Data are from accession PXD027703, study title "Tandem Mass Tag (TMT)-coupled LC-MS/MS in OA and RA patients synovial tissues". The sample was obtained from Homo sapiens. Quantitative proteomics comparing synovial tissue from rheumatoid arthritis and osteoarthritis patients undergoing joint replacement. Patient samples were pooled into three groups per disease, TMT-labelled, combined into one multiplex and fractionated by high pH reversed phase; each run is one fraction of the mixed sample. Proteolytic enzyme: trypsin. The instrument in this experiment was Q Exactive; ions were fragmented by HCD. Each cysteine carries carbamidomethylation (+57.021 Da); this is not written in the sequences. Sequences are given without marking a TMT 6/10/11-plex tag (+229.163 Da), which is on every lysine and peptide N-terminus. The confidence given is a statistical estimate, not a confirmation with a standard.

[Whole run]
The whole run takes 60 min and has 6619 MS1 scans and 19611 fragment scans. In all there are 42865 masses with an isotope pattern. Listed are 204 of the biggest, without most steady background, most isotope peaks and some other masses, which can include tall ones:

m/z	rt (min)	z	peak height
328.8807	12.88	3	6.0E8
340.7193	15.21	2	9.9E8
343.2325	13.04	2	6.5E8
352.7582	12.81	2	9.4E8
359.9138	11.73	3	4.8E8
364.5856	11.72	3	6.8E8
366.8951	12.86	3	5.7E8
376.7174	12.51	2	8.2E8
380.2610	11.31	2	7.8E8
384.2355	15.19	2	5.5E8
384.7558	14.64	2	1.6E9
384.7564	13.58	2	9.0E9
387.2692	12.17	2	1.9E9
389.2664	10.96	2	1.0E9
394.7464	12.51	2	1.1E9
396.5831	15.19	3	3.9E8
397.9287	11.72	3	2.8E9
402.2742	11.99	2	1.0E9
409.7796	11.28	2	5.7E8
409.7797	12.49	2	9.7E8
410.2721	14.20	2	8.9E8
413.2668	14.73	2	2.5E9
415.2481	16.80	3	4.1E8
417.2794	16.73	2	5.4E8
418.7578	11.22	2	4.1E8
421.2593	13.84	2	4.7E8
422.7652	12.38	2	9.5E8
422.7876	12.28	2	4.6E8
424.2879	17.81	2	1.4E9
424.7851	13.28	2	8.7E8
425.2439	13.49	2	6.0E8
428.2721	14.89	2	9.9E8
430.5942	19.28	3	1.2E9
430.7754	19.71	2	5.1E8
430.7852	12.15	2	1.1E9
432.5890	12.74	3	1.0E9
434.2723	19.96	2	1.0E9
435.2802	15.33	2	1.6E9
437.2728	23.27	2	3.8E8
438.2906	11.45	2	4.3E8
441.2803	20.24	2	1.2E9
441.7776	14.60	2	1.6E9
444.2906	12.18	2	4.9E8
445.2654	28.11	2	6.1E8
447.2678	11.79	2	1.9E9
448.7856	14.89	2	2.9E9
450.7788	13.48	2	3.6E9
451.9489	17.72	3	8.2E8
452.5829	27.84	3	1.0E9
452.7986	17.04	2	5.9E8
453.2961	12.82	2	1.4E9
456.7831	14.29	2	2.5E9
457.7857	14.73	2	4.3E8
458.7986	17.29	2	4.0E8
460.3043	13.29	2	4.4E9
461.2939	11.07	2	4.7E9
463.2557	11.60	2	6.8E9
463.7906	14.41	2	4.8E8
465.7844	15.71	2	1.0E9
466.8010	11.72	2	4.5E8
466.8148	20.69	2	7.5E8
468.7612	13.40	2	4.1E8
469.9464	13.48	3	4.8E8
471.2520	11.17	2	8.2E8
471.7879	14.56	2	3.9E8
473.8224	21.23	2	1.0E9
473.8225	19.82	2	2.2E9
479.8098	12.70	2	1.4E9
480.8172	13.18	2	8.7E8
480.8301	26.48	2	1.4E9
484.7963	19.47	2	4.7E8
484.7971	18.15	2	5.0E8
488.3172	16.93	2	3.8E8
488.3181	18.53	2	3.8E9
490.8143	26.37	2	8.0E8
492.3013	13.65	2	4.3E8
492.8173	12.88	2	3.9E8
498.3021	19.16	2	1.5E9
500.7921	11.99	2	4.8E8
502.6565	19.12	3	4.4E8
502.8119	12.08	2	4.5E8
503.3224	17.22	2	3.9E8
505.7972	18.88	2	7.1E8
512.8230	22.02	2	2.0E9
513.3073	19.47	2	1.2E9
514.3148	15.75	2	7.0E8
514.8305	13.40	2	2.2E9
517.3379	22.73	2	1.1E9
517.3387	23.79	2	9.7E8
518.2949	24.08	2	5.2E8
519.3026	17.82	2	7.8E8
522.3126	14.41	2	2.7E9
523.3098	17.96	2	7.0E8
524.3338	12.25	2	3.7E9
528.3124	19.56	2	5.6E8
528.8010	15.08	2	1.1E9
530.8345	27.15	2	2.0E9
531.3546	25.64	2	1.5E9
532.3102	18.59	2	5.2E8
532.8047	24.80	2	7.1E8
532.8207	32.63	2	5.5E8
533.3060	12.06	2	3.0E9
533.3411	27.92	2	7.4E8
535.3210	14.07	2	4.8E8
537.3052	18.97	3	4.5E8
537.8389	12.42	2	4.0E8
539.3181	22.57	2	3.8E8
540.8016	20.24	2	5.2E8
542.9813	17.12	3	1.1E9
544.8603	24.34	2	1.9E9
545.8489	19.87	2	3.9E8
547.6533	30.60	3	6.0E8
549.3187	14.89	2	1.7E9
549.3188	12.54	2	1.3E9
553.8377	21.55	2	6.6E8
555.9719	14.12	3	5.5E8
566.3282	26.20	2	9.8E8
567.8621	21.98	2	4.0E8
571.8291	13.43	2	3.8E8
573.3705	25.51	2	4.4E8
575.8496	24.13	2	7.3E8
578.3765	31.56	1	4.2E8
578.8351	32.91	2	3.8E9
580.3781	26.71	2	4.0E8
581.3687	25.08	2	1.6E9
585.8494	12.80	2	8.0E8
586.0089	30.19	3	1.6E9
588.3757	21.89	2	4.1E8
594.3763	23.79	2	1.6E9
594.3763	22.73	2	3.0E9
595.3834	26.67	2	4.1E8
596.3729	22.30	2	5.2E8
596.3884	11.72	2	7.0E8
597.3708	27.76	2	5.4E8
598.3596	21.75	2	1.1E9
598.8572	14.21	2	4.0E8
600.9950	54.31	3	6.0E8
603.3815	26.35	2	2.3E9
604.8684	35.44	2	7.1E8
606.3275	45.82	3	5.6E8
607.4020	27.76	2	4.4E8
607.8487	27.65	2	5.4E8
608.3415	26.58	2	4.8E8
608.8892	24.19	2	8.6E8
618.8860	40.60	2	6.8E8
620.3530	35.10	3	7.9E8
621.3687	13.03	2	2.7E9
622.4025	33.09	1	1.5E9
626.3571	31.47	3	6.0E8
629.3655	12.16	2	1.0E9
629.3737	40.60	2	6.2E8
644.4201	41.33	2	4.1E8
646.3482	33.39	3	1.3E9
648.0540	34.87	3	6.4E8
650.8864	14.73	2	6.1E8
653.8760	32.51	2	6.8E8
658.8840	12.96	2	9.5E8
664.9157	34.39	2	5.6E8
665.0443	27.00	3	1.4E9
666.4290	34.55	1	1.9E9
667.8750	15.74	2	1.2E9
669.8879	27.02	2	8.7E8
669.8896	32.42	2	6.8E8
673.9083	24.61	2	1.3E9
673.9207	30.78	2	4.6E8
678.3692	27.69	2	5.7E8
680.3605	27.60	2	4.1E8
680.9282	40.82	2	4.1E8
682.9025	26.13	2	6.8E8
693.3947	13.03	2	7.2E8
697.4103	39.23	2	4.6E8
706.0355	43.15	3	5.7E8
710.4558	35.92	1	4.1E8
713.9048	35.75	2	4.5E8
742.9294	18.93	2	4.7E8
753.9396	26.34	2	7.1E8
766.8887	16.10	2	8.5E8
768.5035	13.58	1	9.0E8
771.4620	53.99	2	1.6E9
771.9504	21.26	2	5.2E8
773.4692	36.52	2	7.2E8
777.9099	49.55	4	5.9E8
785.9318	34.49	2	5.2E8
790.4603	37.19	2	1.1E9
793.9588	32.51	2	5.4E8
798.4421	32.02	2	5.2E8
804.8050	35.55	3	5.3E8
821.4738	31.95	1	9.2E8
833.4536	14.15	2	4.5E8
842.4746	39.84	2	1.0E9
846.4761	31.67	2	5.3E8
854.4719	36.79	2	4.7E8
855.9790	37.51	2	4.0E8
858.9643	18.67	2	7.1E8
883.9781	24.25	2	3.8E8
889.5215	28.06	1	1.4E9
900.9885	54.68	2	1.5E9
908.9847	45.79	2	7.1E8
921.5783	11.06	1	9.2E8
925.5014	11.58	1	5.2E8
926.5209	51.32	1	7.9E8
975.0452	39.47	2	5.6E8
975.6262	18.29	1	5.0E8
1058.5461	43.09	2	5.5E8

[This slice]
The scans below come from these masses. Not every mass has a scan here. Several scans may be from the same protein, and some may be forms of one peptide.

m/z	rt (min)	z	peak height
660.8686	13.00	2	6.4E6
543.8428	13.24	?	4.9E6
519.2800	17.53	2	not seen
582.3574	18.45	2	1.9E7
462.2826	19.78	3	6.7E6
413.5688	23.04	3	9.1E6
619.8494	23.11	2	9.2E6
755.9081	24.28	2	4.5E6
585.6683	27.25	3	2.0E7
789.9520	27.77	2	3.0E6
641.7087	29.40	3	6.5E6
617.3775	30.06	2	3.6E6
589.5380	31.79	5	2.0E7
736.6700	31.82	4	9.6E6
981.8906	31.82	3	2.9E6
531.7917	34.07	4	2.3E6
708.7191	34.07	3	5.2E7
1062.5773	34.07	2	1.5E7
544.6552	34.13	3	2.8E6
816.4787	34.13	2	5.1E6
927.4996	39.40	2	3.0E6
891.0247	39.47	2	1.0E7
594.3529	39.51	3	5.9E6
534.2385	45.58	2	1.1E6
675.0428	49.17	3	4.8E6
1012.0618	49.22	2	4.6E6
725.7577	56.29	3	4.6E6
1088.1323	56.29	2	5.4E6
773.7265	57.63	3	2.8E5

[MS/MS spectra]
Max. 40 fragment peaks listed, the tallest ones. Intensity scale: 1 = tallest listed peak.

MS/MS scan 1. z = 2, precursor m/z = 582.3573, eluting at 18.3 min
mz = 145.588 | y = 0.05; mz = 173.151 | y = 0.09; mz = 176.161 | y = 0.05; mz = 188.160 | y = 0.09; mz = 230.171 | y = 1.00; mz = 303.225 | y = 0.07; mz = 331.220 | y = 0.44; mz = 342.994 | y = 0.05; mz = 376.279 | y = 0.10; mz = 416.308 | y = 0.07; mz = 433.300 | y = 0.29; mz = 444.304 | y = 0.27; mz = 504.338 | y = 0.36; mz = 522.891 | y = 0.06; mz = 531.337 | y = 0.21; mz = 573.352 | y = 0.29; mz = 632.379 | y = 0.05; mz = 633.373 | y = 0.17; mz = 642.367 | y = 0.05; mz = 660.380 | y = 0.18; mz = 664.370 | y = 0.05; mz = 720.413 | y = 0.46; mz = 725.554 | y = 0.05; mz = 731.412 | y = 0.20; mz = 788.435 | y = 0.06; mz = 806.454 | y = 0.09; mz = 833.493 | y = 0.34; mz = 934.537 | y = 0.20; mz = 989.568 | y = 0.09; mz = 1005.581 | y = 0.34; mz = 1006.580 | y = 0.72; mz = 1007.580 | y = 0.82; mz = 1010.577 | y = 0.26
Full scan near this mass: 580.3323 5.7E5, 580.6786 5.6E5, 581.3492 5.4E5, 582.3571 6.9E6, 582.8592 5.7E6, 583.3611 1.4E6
Peak annotations:
376.279 → y1 +K
433.300 → y2 +G
504.338 → y3 +A
633.373 → y4 +E
720.413 → y5 +S
833.493 → y6 +L
331.220 → b1 +T
444.304 → b2 +L
531.337 → b3 +S
660.380 → b4 +E
731.412 → b5 +A
788.435 → b6 +G
642.367 → b4-H2O
303.225 → a1
416.308 → a2
573.352 → p-H2O++
230.171 → intact tag
Leading candidate: TLSEAGK [0.99]

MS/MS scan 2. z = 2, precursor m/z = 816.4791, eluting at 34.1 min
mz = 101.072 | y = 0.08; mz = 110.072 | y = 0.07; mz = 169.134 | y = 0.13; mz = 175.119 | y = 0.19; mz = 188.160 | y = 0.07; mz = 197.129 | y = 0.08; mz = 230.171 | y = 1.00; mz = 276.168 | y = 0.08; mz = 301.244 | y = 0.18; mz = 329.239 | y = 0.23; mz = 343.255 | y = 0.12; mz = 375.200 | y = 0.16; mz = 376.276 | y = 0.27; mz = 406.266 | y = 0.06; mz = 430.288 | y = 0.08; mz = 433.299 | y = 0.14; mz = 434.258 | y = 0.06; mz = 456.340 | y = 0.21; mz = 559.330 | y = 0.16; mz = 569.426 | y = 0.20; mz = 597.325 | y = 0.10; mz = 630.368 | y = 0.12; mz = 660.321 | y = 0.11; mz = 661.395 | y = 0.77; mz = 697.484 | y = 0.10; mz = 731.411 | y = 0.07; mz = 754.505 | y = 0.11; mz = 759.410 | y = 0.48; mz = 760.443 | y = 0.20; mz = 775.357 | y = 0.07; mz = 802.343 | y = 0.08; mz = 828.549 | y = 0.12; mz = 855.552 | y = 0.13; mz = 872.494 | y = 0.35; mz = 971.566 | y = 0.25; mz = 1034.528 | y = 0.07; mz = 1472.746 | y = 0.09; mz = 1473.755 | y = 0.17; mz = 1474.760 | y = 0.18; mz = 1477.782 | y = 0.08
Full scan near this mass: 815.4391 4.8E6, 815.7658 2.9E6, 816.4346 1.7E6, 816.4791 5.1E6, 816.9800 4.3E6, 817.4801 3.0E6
Peak annotations:
376.276 → y1 +K
433.299 → y2 +G
661.395 → y4 +PM
329.239 → b1 +V
430.288 → b2 +T
559.330 → b3 +E
630.368 → b4 +A
759.410 → b5 +E
872.494 → b6 +I
971.566 → b7 +V
301.244 → a1
731.411 → a5
169.134 → int VP-CO
197.129 → int VP
230.171 → intact tag
Leading candidate: VTEAEIVPMGK [0.99]

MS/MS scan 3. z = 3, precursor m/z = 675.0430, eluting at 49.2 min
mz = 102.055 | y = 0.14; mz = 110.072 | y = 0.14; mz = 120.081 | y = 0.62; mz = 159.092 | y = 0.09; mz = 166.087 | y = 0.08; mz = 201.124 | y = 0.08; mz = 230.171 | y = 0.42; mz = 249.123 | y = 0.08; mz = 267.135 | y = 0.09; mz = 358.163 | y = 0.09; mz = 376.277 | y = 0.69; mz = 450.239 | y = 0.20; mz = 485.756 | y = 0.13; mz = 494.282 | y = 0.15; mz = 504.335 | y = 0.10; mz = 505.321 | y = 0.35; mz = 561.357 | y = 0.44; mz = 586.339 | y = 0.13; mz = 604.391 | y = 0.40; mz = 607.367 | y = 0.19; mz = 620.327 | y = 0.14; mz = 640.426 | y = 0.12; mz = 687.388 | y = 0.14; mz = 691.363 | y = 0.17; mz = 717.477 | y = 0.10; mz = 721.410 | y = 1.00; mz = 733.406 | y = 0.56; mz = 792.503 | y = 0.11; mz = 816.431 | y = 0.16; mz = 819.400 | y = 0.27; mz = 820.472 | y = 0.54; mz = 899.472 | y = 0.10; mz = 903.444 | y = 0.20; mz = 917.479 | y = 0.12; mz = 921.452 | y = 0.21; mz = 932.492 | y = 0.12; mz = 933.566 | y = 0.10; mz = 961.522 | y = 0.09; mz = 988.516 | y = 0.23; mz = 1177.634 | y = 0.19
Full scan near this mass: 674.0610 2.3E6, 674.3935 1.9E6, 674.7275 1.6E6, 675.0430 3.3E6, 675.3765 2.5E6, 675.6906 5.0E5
Peak annotations:
376.277 → y1 +K
504.335 → y2 +Q
561.357 → y3 +G
733.406 → y5 +GD
961.522 → y7 +DL
494.282 → b2 +YT
607.367 → b3 +L
721.410 → b4 +N
820.472 → b5 +V
933.566 → b6 +L
1177.634 → b8 +ED
358.163 → int LED
102.055 → imm E
230.171 → intact tag
Leading candidate: YTLNVLEDLGDGQK [0.99]
Probably co-isolated: VGEATETALTTLVEK (3+), giving y2 505.321, b4 586.339, y3 604.391, b5 687.388, y4 717.477, b6 816.431, b7 917.479, b8 988.516

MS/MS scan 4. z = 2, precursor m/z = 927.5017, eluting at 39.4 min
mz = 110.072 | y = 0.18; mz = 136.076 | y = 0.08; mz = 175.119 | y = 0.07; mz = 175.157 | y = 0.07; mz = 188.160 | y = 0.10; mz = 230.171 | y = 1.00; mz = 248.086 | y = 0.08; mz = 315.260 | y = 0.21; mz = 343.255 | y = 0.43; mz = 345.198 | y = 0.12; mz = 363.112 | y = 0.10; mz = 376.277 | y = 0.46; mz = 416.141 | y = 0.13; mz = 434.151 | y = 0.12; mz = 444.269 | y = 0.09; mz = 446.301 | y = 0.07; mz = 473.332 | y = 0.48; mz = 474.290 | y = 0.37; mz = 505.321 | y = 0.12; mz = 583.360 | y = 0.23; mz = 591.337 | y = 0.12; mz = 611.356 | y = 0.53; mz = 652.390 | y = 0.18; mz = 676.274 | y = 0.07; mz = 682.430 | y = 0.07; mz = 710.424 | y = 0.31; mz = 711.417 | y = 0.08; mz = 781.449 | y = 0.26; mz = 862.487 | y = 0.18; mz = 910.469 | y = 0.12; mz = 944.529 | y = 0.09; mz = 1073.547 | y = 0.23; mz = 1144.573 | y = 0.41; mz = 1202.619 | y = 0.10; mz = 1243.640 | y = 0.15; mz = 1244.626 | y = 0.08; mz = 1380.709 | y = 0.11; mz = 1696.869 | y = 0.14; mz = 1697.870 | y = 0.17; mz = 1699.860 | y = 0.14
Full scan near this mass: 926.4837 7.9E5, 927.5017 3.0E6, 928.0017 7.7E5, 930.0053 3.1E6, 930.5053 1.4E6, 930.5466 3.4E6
Peak annotations:
376.277 → y1 +K
505.321 → y2 +E
652.390 → y3 +F
910.469 → y5 +EE
1144.573 → y7 +AY
1243.640 → y8 +V
1380.709 → y9 +H
343.255 → b1 +L
474.290 → b2 +M
611.356 → b3 +H
710.424 → b4 +V
781.449 → b5 +A
944.529 → b6 +Y
1073.547 → b7 +E
1202.619 → b8 +E
315.260 → a1
446.301 → a2
583.360 → a3
682.430 → a4
110.072 → imm H
136.076 → imm Y
230.171 → intact tag
Leading candidate: LMHVAYEEFEK [0.99]

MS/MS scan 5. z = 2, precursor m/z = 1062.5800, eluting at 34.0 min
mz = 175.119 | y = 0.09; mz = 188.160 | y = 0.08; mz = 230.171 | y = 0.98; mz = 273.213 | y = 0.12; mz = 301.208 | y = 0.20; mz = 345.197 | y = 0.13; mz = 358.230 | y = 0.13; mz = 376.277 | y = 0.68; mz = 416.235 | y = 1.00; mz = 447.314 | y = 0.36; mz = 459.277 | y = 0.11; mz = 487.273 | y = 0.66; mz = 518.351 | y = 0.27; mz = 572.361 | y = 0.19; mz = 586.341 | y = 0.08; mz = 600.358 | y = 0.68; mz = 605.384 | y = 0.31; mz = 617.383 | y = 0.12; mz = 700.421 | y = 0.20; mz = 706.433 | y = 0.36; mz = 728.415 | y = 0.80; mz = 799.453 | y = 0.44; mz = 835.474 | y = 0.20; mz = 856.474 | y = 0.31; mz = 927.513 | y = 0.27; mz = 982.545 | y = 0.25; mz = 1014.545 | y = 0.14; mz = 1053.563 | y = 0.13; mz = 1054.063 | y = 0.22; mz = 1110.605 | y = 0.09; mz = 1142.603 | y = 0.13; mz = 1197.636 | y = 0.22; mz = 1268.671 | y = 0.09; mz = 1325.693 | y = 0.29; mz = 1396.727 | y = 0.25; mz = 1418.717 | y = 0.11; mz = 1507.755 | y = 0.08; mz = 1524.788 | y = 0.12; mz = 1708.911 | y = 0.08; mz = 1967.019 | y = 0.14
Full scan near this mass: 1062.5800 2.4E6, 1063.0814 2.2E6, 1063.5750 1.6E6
Peak annotations:
376.277 → y1 +K
447.314 → y2 +A
518.351 → y3 +A
605.384 → y4 +S
706.433 → y5 +T
835.474 → y6 +E
982.545 → y7 +F
1110.605 → y8 +Q
1197.636 → y9 +S
1268.671 → y10 +A
1325.693 → y11 +G
1396.727 → y12 +A
1524.788 → y13 +Q
1708.911 → y15 +AL
301.208 → b1 +A
416.235 → b2 +D
487.273 → b3 +A
600.358 → b4 +L
728.415 → b5 +Q
799.453 → b6 +A
856.474 → b7 +G
927.513 → b8 +A
1014.545 → b9 +S
1142.603 → b10 +Q
1418.717 → b12 +FE
1507.755 → y13-NH3
273.213 → a1
459.277 → a3
572.361 → a4
700.421 → a5
1053.563 → p-H2O++
1054.063 → p-NH3++
230.171 → intact tag
Leading candidate: ADALQAGASQFETSAAK [0.90]

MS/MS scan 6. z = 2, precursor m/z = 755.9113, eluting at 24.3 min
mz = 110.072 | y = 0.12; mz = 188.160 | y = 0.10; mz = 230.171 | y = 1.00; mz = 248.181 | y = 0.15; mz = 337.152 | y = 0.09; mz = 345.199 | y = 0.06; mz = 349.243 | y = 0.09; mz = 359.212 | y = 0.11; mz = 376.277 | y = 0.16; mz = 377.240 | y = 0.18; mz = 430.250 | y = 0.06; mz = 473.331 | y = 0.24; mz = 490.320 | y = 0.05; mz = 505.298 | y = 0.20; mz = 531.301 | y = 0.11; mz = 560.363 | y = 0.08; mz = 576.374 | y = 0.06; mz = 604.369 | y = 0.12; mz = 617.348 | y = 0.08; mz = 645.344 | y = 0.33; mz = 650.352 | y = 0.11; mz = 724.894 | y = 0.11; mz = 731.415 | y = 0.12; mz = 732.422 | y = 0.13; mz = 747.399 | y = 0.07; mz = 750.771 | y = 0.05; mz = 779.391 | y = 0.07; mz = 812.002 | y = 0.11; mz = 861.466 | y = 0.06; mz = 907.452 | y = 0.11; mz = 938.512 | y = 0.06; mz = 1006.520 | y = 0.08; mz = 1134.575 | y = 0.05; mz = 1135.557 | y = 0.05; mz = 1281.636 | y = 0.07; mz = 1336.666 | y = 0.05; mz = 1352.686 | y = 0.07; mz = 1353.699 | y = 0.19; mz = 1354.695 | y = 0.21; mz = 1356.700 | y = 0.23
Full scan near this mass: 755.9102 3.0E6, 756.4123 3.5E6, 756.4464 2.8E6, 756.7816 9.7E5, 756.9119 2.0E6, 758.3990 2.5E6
Peak annotations:
376.277 → y1 +K
490.320 → y2 +N
650.352 → y3 +C
779.391 → y4 +E
907.452 → y5 +Q
1006.520 → y6 +V
1134.575 → y7 +Q
377.240 → b1 +F
505.298 → b2 +Q
604.369 → b3 +V
732.422 → b4 +Q
861.466 → b5 +E
349.243 → a1
576.374 → a3
747.399 → p-NH3++
230.171 → intact tag
Leading candidate: FQVQECNK [0.99]

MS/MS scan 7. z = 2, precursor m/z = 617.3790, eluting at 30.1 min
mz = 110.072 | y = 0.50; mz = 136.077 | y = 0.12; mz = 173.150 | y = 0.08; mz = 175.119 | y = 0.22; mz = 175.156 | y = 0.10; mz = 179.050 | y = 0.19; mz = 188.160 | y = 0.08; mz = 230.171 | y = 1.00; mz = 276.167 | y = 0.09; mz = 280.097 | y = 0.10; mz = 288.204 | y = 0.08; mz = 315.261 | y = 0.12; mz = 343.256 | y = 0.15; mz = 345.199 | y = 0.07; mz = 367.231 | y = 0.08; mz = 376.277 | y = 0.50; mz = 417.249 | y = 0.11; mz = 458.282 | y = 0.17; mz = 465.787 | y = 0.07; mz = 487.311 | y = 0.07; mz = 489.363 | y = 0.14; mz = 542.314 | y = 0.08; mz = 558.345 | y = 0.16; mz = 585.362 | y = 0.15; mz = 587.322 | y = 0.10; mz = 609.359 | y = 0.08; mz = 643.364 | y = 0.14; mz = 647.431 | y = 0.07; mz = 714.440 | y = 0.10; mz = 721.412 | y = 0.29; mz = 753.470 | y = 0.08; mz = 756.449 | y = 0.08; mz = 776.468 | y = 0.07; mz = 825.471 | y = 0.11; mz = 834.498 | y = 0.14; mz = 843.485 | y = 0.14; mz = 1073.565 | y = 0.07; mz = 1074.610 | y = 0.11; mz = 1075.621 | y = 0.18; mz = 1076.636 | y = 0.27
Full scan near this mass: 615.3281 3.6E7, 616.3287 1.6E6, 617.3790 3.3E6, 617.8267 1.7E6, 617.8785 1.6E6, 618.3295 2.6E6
Peak annotations:
376.277 → y1 +K
647.431 → y4 +LSA
776.468 → y5 +E
343.256 → b1 +L
458.282 → b2 +D
587.322 → b3 +E
315.261 → a1
230.171 → intact tag
Leading candidate: LDELSAK [0.95]

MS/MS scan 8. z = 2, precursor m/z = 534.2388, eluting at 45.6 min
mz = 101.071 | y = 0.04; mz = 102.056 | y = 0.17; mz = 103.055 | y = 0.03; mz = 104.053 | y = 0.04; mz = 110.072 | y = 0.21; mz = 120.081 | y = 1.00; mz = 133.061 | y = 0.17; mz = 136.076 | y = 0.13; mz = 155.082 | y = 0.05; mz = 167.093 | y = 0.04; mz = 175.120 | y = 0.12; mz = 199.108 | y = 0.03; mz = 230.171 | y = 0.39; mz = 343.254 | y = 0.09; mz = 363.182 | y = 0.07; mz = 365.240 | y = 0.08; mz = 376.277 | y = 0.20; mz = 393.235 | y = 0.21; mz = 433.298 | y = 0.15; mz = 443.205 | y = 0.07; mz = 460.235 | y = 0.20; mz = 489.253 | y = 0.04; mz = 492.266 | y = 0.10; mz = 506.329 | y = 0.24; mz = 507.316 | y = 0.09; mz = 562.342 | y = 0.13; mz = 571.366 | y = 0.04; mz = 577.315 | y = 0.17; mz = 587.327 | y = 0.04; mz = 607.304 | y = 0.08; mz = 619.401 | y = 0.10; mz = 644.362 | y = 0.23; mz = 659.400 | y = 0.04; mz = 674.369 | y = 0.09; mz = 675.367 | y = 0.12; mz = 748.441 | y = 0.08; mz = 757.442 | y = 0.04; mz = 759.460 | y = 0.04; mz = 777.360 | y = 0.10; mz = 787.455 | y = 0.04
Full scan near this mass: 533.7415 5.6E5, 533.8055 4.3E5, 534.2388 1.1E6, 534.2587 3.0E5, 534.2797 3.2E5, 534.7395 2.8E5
Peak annotations: -
Leading candidate: no peptide assigned

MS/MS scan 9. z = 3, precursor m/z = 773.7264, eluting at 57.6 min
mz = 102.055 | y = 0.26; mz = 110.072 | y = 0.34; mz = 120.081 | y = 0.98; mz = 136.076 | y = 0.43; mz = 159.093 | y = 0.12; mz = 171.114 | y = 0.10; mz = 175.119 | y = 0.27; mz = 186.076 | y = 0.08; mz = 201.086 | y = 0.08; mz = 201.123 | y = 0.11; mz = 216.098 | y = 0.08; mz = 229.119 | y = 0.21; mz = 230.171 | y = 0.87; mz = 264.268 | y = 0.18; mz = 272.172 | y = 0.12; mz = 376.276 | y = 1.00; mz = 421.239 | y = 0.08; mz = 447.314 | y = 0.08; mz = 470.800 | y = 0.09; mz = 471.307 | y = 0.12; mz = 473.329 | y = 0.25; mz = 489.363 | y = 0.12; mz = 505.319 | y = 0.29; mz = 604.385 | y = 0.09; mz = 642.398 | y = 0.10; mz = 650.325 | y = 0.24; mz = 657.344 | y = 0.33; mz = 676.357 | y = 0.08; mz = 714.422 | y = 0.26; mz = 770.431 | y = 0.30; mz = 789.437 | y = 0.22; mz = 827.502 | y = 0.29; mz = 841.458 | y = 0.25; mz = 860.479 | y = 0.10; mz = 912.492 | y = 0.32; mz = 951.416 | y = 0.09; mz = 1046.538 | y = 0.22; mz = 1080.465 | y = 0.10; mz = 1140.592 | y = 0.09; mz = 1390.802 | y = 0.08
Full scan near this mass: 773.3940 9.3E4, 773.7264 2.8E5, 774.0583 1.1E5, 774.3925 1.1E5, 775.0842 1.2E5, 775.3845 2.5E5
Peak annotations:
175.119 → y1 +R
650.325 → y5
951.416 → y7 +WD
1080.465 → y8 +E
657.344 → b3 +TYY
770.431 → b4 +I
841.458 → b5 +A
912.492 → b6 +A
1140.592 → b8 +VE
102.055 → imm E
136.076 → imm Y
159.093 → imm W
Leading candidate: TYYIAAVEVEWDYSPQR [0.99]

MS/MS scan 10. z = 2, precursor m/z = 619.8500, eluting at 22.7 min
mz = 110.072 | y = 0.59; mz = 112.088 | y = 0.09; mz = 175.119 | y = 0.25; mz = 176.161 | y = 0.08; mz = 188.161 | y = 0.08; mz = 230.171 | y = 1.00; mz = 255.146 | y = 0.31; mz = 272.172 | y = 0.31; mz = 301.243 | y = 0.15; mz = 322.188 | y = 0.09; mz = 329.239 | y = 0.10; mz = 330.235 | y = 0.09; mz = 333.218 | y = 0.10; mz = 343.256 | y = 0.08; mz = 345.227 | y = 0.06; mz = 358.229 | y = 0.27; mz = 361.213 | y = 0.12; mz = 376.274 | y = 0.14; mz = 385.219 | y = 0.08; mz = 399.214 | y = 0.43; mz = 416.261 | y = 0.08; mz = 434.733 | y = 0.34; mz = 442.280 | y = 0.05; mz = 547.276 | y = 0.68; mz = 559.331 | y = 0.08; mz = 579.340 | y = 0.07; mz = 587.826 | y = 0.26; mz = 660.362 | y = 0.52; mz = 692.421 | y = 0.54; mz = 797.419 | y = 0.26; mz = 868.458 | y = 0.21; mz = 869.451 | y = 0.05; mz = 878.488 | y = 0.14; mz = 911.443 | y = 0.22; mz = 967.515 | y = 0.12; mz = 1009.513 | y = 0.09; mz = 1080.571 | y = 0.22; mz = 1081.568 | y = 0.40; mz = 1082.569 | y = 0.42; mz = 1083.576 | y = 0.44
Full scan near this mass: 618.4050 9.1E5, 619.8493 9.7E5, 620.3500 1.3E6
Peak annotations:
175.119 → y1 +R
272.172 → y2 +P
442.280 → y4 +AV
579.340 → y5 +H
692.421 → y6 +L
878.488 → y8 +AD
361.213 → b1 +M
547.276 → b3 +AD
660.362 → b4 +L
797.419 → b5 +H
399.214 → b5++
868.458 → b6 +A
434.733 → b6++
255.146 → y2-NH3
333.218 → a1
322.188 → int LHA
110.072 → imm H
112.088 → imm R-NH3
230.171 → intact tag
Leading candidate: MADLHAVPR [0.99]

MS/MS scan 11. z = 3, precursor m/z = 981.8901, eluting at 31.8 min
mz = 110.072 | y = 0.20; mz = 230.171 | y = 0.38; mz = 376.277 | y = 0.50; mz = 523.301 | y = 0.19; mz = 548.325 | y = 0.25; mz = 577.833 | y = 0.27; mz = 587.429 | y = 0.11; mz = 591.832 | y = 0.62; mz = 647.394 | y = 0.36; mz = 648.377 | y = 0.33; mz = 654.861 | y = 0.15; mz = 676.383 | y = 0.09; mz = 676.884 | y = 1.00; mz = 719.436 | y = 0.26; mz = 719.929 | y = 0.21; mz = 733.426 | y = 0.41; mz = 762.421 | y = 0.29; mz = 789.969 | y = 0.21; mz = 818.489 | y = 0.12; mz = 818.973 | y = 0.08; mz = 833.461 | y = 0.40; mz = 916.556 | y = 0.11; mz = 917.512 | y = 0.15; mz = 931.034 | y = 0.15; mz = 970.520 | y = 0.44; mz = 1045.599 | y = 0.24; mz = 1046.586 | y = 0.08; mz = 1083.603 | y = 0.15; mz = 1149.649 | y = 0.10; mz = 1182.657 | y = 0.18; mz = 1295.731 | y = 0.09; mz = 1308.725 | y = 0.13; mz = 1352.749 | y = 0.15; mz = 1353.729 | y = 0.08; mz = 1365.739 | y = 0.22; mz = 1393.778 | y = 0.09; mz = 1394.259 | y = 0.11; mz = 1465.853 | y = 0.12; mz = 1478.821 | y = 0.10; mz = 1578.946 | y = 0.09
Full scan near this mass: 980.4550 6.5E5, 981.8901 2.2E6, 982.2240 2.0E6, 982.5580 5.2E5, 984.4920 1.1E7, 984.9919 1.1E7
Peak annotations:
376.277 → y1 +K
548.325 → y3 +GD
647.394 → y4 +V
762.421 → y5 +D
833.461 → y6 +A
970.520 → y7 +H
1083.603 → y8 +L
1308.725 → y10 +PQ
654.861 → y10++
1365.739 → y11 +G
1478.821 → y12 +L
587.429 → b1 +K
916.556 → b4 +AEE
1045.599 → b5 +E
523.301 → b5++
1182.657 → b6 +H
591.832 → b6++
1295.731 → b7 +L
648.377 → b7++
676.884 → b8++ +G
1465.853 → b9 +I
733.426 → b9++
789.969 → b10++ +L
931.034 → b13++ +GPQ
110.072 → imm H
230.171 → intact tag
Leading candidate: KAEEEHLGILGPQLHADVGDK [0.99]

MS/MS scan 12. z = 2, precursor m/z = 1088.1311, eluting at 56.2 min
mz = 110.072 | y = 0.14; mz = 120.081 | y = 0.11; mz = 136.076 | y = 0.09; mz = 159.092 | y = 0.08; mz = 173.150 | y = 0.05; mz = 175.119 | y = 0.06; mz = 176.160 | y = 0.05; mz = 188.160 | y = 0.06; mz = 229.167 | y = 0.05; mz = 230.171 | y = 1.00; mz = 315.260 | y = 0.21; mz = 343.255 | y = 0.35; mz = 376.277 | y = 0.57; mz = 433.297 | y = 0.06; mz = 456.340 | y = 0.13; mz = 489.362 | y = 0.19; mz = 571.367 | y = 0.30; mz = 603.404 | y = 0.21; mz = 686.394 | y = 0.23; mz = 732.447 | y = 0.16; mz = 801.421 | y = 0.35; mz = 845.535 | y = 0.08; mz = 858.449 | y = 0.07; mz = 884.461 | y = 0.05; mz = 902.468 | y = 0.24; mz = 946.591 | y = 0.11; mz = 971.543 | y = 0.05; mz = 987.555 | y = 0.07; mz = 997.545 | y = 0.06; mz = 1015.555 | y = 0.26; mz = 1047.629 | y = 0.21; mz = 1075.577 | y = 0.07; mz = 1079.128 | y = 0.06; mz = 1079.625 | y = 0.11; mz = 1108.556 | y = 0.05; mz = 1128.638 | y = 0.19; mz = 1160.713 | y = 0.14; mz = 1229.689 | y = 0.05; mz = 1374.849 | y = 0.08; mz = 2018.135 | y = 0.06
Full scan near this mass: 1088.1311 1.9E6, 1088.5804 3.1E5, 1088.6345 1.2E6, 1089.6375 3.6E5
Peak annotations:
376.277 → y1 +K
489.362 → y2 +L
603.404 → y3 +N
732.447 → y4 +E
845.535 → y5 +L
1047.629 → y7 +TT
1160.713 → y8 +I
1374.849 → y10 +TI
343.255 → b1 +I
456.340 → b2 +L
571.367 → b3 +D
686.394 → b4 +D
801.421 → b5 +D
902.468 → b6 +T
1015.555 → b7 +I
1128.638 → b8 +I
1229.689 → b9 +T
884.461 → b6-H2O
997.545 → b7-H2O
315.260 → a1
987.555 → a7
1079.128 → p-H2O++
1079.625 → p-NH3++
230.171 → intact tag
Leading candidate: ILDDDTIITTLENLK [0.99]

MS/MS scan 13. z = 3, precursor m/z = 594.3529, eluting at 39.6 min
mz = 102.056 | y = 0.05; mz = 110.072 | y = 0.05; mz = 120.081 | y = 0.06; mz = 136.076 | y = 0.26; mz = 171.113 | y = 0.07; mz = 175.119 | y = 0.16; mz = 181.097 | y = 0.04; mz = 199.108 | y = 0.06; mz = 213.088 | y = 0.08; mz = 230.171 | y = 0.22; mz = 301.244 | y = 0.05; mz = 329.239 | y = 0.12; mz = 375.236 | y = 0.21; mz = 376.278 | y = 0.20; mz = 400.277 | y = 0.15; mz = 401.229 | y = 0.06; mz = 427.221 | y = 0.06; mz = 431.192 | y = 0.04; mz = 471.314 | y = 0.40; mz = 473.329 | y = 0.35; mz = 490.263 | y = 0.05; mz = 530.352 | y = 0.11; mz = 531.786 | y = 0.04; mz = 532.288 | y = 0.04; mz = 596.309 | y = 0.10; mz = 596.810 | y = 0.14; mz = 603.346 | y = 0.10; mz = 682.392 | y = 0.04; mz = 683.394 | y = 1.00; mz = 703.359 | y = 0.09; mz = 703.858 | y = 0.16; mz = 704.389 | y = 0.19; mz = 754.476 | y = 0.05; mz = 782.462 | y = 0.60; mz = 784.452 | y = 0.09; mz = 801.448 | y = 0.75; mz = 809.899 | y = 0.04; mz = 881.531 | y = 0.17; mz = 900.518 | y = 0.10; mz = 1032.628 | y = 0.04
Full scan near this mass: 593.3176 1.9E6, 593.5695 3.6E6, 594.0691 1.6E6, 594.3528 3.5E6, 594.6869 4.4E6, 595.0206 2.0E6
Peak annotations:
175.119 → y1 +R
375.236 → y3 +TV
490.263 → y4 +D
603.346 → y5 +L
704.389 → y6 +T
801.448 → y7 +P
401.229 → y7++
900.518 → y8 +V
329.239 → b1 +V
400.277 → b2 +A
471.314 → b3 +A
683.394 → b5 +PD
782.462 → b6 +V
881.531 → b7 +V
301.244 → a1
171.113 → int PT-CO
181.097 → int PT-H2O
199.108 → int PT
213.088 → int PD
427.221 → int PTLD
230.171 → intact tag
Leading candidate: VAAPDVVVPTLDTVR [0.99]

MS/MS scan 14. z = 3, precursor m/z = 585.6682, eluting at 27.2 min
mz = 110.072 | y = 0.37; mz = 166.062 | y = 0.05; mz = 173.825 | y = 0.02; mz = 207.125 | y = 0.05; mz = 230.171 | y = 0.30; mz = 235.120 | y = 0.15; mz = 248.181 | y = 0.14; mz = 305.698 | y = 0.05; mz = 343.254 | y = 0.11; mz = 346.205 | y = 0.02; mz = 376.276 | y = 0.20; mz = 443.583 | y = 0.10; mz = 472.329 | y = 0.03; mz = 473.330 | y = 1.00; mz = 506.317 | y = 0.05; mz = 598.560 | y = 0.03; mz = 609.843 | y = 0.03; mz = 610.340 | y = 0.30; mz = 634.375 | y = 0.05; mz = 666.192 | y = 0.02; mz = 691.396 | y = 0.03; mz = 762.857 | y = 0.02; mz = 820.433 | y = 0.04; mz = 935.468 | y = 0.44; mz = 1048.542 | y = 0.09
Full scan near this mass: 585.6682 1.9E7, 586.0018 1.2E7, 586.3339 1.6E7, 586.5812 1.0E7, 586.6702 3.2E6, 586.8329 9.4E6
Peak annotations:
376.276 → y1 +K
473.330 → y2 +P
305.698 → y3++ +H
343.254 → b1 +I
506.317 → b2 +Y
634.375 → b3 +Q
691.396 → b4 +G
820.433 → b5 +E
935.468 → b6 +D
1048.542 → b7 +L
207.125 → int PH-CO
235.120 → int PH
110.072 → imm H
230.171 → intact tag
Leading candidate: IYQGEDLPHPK [0.99]

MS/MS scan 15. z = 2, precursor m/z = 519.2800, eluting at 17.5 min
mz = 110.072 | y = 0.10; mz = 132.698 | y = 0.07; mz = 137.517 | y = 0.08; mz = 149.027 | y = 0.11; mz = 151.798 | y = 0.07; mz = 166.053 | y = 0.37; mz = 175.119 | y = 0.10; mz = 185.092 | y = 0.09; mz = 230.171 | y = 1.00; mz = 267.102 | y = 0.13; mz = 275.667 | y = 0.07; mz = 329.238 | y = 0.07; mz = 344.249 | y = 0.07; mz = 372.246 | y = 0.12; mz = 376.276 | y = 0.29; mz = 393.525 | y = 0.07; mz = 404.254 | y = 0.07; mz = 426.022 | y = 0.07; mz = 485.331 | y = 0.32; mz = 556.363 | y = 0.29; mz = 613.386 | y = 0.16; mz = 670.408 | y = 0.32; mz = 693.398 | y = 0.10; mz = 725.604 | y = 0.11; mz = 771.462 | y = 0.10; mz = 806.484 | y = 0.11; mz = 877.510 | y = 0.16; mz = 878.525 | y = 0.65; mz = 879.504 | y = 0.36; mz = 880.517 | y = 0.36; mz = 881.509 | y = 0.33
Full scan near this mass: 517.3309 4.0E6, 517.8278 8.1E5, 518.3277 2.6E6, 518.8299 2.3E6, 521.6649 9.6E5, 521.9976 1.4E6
Peak annotations:
166.053 → y1 +M(ox)
267.102 → y2 +T
372.246 → b2 +AA
485.331 → b3 +L
556.363 → b4 +A
613.386 → b5 +G
670.408 → b6 +G
771.462 → b7 +T
344.249 → a2
230.171 → intact tag
Leading candidate: AALAGGTTM(ox) [0.99]

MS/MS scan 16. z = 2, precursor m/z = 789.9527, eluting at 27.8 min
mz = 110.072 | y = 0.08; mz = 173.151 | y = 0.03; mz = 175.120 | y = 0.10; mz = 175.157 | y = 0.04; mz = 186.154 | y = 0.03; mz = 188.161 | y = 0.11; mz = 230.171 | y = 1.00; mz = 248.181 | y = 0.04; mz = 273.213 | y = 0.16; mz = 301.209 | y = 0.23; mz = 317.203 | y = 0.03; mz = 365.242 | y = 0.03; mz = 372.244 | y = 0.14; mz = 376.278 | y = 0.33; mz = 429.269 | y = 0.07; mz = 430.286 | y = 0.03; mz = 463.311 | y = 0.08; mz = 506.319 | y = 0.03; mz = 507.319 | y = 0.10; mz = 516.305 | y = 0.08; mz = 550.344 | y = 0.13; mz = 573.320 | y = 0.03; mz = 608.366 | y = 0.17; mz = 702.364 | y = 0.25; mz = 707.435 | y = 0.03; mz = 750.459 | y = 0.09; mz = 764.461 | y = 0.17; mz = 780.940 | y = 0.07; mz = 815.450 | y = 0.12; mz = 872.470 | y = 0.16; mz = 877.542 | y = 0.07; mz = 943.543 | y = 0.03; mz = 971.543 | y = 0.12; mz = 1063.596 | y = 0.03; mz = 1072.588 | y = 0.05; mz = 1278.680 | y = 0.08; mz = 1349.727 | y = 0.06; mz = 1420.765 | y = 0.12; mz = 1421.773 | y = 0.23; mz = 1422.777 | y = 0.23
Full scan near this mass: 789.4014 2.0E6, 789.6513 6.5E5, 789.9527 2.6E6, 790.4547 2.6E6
Peak annotations:
376.278 → y1 +K
507.319 → y2 +M
608.366 → y3 +T
707.435 → y4 +V
764.461 → y5 +G
877.542 → y6 +L
1063.596 → y8 +GE
301.209 → b1 +A
372.244 → b2 +A
429.269 → b3 +G
516.305 → b4 +S
573.320 → b5 +G
702.364 → b6 +E
815.450 → b7 +L
872.470 → b8 +G
971.543 → b9 +V
1072.588 → b10 +T
273.213 → a1
943.543 → a9
780.940 → p-H2O++
230.171 → intact tag
Leading candidate: AAGSGELGVTMK [0.99]

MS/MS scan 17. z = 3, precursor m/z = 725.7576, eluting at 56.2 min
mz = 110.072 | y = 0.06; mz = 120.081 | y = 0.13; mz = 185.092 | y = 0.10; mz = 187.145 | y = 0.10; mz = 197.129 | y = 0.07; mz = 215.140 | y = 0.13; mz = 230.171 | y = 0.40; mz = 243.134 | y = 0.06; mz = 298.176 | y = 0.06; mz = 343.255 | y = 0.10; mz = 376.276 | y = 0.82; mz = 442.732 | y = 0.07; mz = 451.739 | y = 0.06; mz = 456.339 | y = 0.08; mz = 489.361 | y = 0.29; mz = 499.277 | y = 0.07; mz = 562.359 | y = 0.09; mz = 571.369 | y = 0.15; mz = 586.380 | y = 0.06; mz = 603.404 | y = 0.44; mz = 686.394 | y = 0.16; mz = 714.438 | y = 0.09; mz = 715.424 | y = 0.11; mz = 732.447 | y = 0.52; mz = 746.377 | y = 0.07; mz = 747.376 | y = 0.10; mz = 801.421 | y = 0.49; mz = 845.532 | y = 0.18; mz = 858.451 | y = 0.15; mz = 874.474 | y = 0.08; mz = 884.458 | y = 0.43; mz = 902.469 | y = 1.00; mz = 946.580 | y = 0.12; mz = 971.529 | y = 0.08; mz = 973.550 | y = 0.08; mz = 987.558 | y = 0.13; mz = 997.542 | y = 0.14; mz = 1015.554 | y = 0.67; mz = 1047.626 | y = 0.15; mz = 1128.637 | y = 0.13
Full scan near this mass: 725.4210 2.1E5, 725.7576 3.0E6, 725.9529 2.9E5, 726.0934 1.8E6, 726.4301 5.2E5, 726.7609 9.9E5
The same neutral mass as scan 12, in a different charge state and at about the same time. The peaks in common include scan 12's b7, b8, y1, y2, y3, y4, y5 and y7.
Peak annotations:
376.276 → y1 +K
489.361 → y2 +L
603.404 → y3 +N
732.447 → y4 +E
845.532 → y5 +L
946.580 → y6 +T
1047.626 → y7 +T
343.255 → b1 +I
456.339 → b2 +L
571.369 → b3 +D
686.394 → b4 +D
801.421 → b5 +D
902.469 → b6 +T
1015.554 → b7 +I
1128.637 → b8 +I
586.380 → y3-NH3
714.438 → y4-H2O
715.424 → y4-NH3
884.458 → b6-H2O
997.542 → b7-H2O
874.474 → a6
987.558 → a7
187.145 → int TI-CO
197.129 → int TI-H2O
215.140 → int TI
243.134 → int LE
230.171 → intact tag
Leading candidate: ILDDDTIITTLENLK [0.99]

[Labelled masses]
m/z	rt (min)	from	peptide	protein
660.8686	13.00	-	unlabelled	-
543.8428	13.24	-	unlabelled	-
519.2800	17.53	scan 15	AALAGGTTM(ox)	DPYSL3 (or a close relative)
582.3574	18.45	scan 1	TLSEAGK	PLS3
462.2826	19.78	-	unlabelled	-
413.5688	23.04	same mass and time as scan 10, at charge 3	MADLHAVPR	DPYSL3
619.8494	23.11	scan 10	MADLHAVPR	DPYSL3
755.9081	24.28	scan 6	FQVQECNK	CP
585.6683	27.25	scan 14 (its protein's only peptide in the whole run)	IYQGEDLPHPK	ATL3 (rests on one peptide)
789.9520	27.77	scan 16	AAGSGELGVTMK	FLNB
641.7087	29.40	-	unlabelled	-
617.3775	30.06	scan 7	LDELSAK	SMC3
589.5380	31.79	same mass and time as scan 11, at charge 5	KAEEEHLGILGPQLHADVGDK	CP
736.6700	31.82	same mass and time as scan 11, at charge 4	KAEEEHLGILGPQLHADVGDK	CP
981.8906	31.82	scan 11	KAEEEHLGILGPQLHADVGDK	CP
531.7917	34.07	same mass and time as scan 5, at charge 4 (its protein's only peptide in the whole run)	ADALQAGASQFETSAAK	VAMP3 (or a close relative) (rests on one peptide)
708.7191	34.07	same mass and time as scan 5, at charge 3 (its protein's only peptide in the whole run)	ADALQAGASQFETSAAK	VAMP3 (or a close relative) (rests on one peptide)
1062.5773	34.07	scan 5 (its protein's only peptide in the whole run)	ADALQAGASQFETSAAK	VAMP3 (or a close relative) (rests on one peptide)
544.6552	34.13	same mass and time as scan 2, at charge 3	VTEAEIVPMGK	FLNB
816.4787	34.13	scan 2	VTEAEIVPMGK	FLNB
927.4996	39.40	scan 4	LMHVAYEEFEK	DYNC1H1
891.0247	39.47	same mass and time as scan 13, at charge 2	VAAPDVVVPTLDTVR	DYNC1H1
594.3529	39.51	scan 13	VAAPDVVVPTLDTVR	DYNC1H1
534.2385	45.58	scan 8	unlabelled	-
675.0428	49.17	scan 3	YTLNVLEDLGDGQK	PLS3
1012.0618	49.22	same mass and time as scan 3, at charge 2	YTLNVLEDLGDGQK	PLS3
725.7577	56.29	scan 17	ILDDDTIITTLENLK	DYNC1H1
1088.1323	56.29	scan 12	ILDDDTIITTLENLK	DYNC1H1
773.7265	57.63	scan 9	TYYIAAVEVEWDYSPQR	CP

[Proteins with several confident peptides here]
- Scans 1 and 3: 2 peptides of Plastin-3 (PLS3, P13797). These scans cover residues 505-518 and 531-537 of its 630 residues.
- Scans 2 and 16: 2 peptides of Filamin-B (FLNB, O75369). These scans cover residues 481-492 and 2140-2150 of its 2602 residues.
- Scans 4, 12, 13 and 17: 3 peptides of Cytoplasmic dynein 1 heavy chain 1 (DYNC1H1, Q14204). These scans cover residues 401-411, 2562-2576 and 3760-3774 of its 4646 residues.
- Scans 6, 9 and 11: 3 peptides of Ceruloplasmin (CP, P00450). These scans cover residues 352-359, 733-749 and 799-819 of its 1065 residues.
- Scans 10 and 15: 2 peptides of Dihydropyrimidinase-related protein 3 (DPYSL3, Q14195). These scans cover residues 95-103 and 488-496 of its 570 residues. 1 of the peptides could also come from a close relative.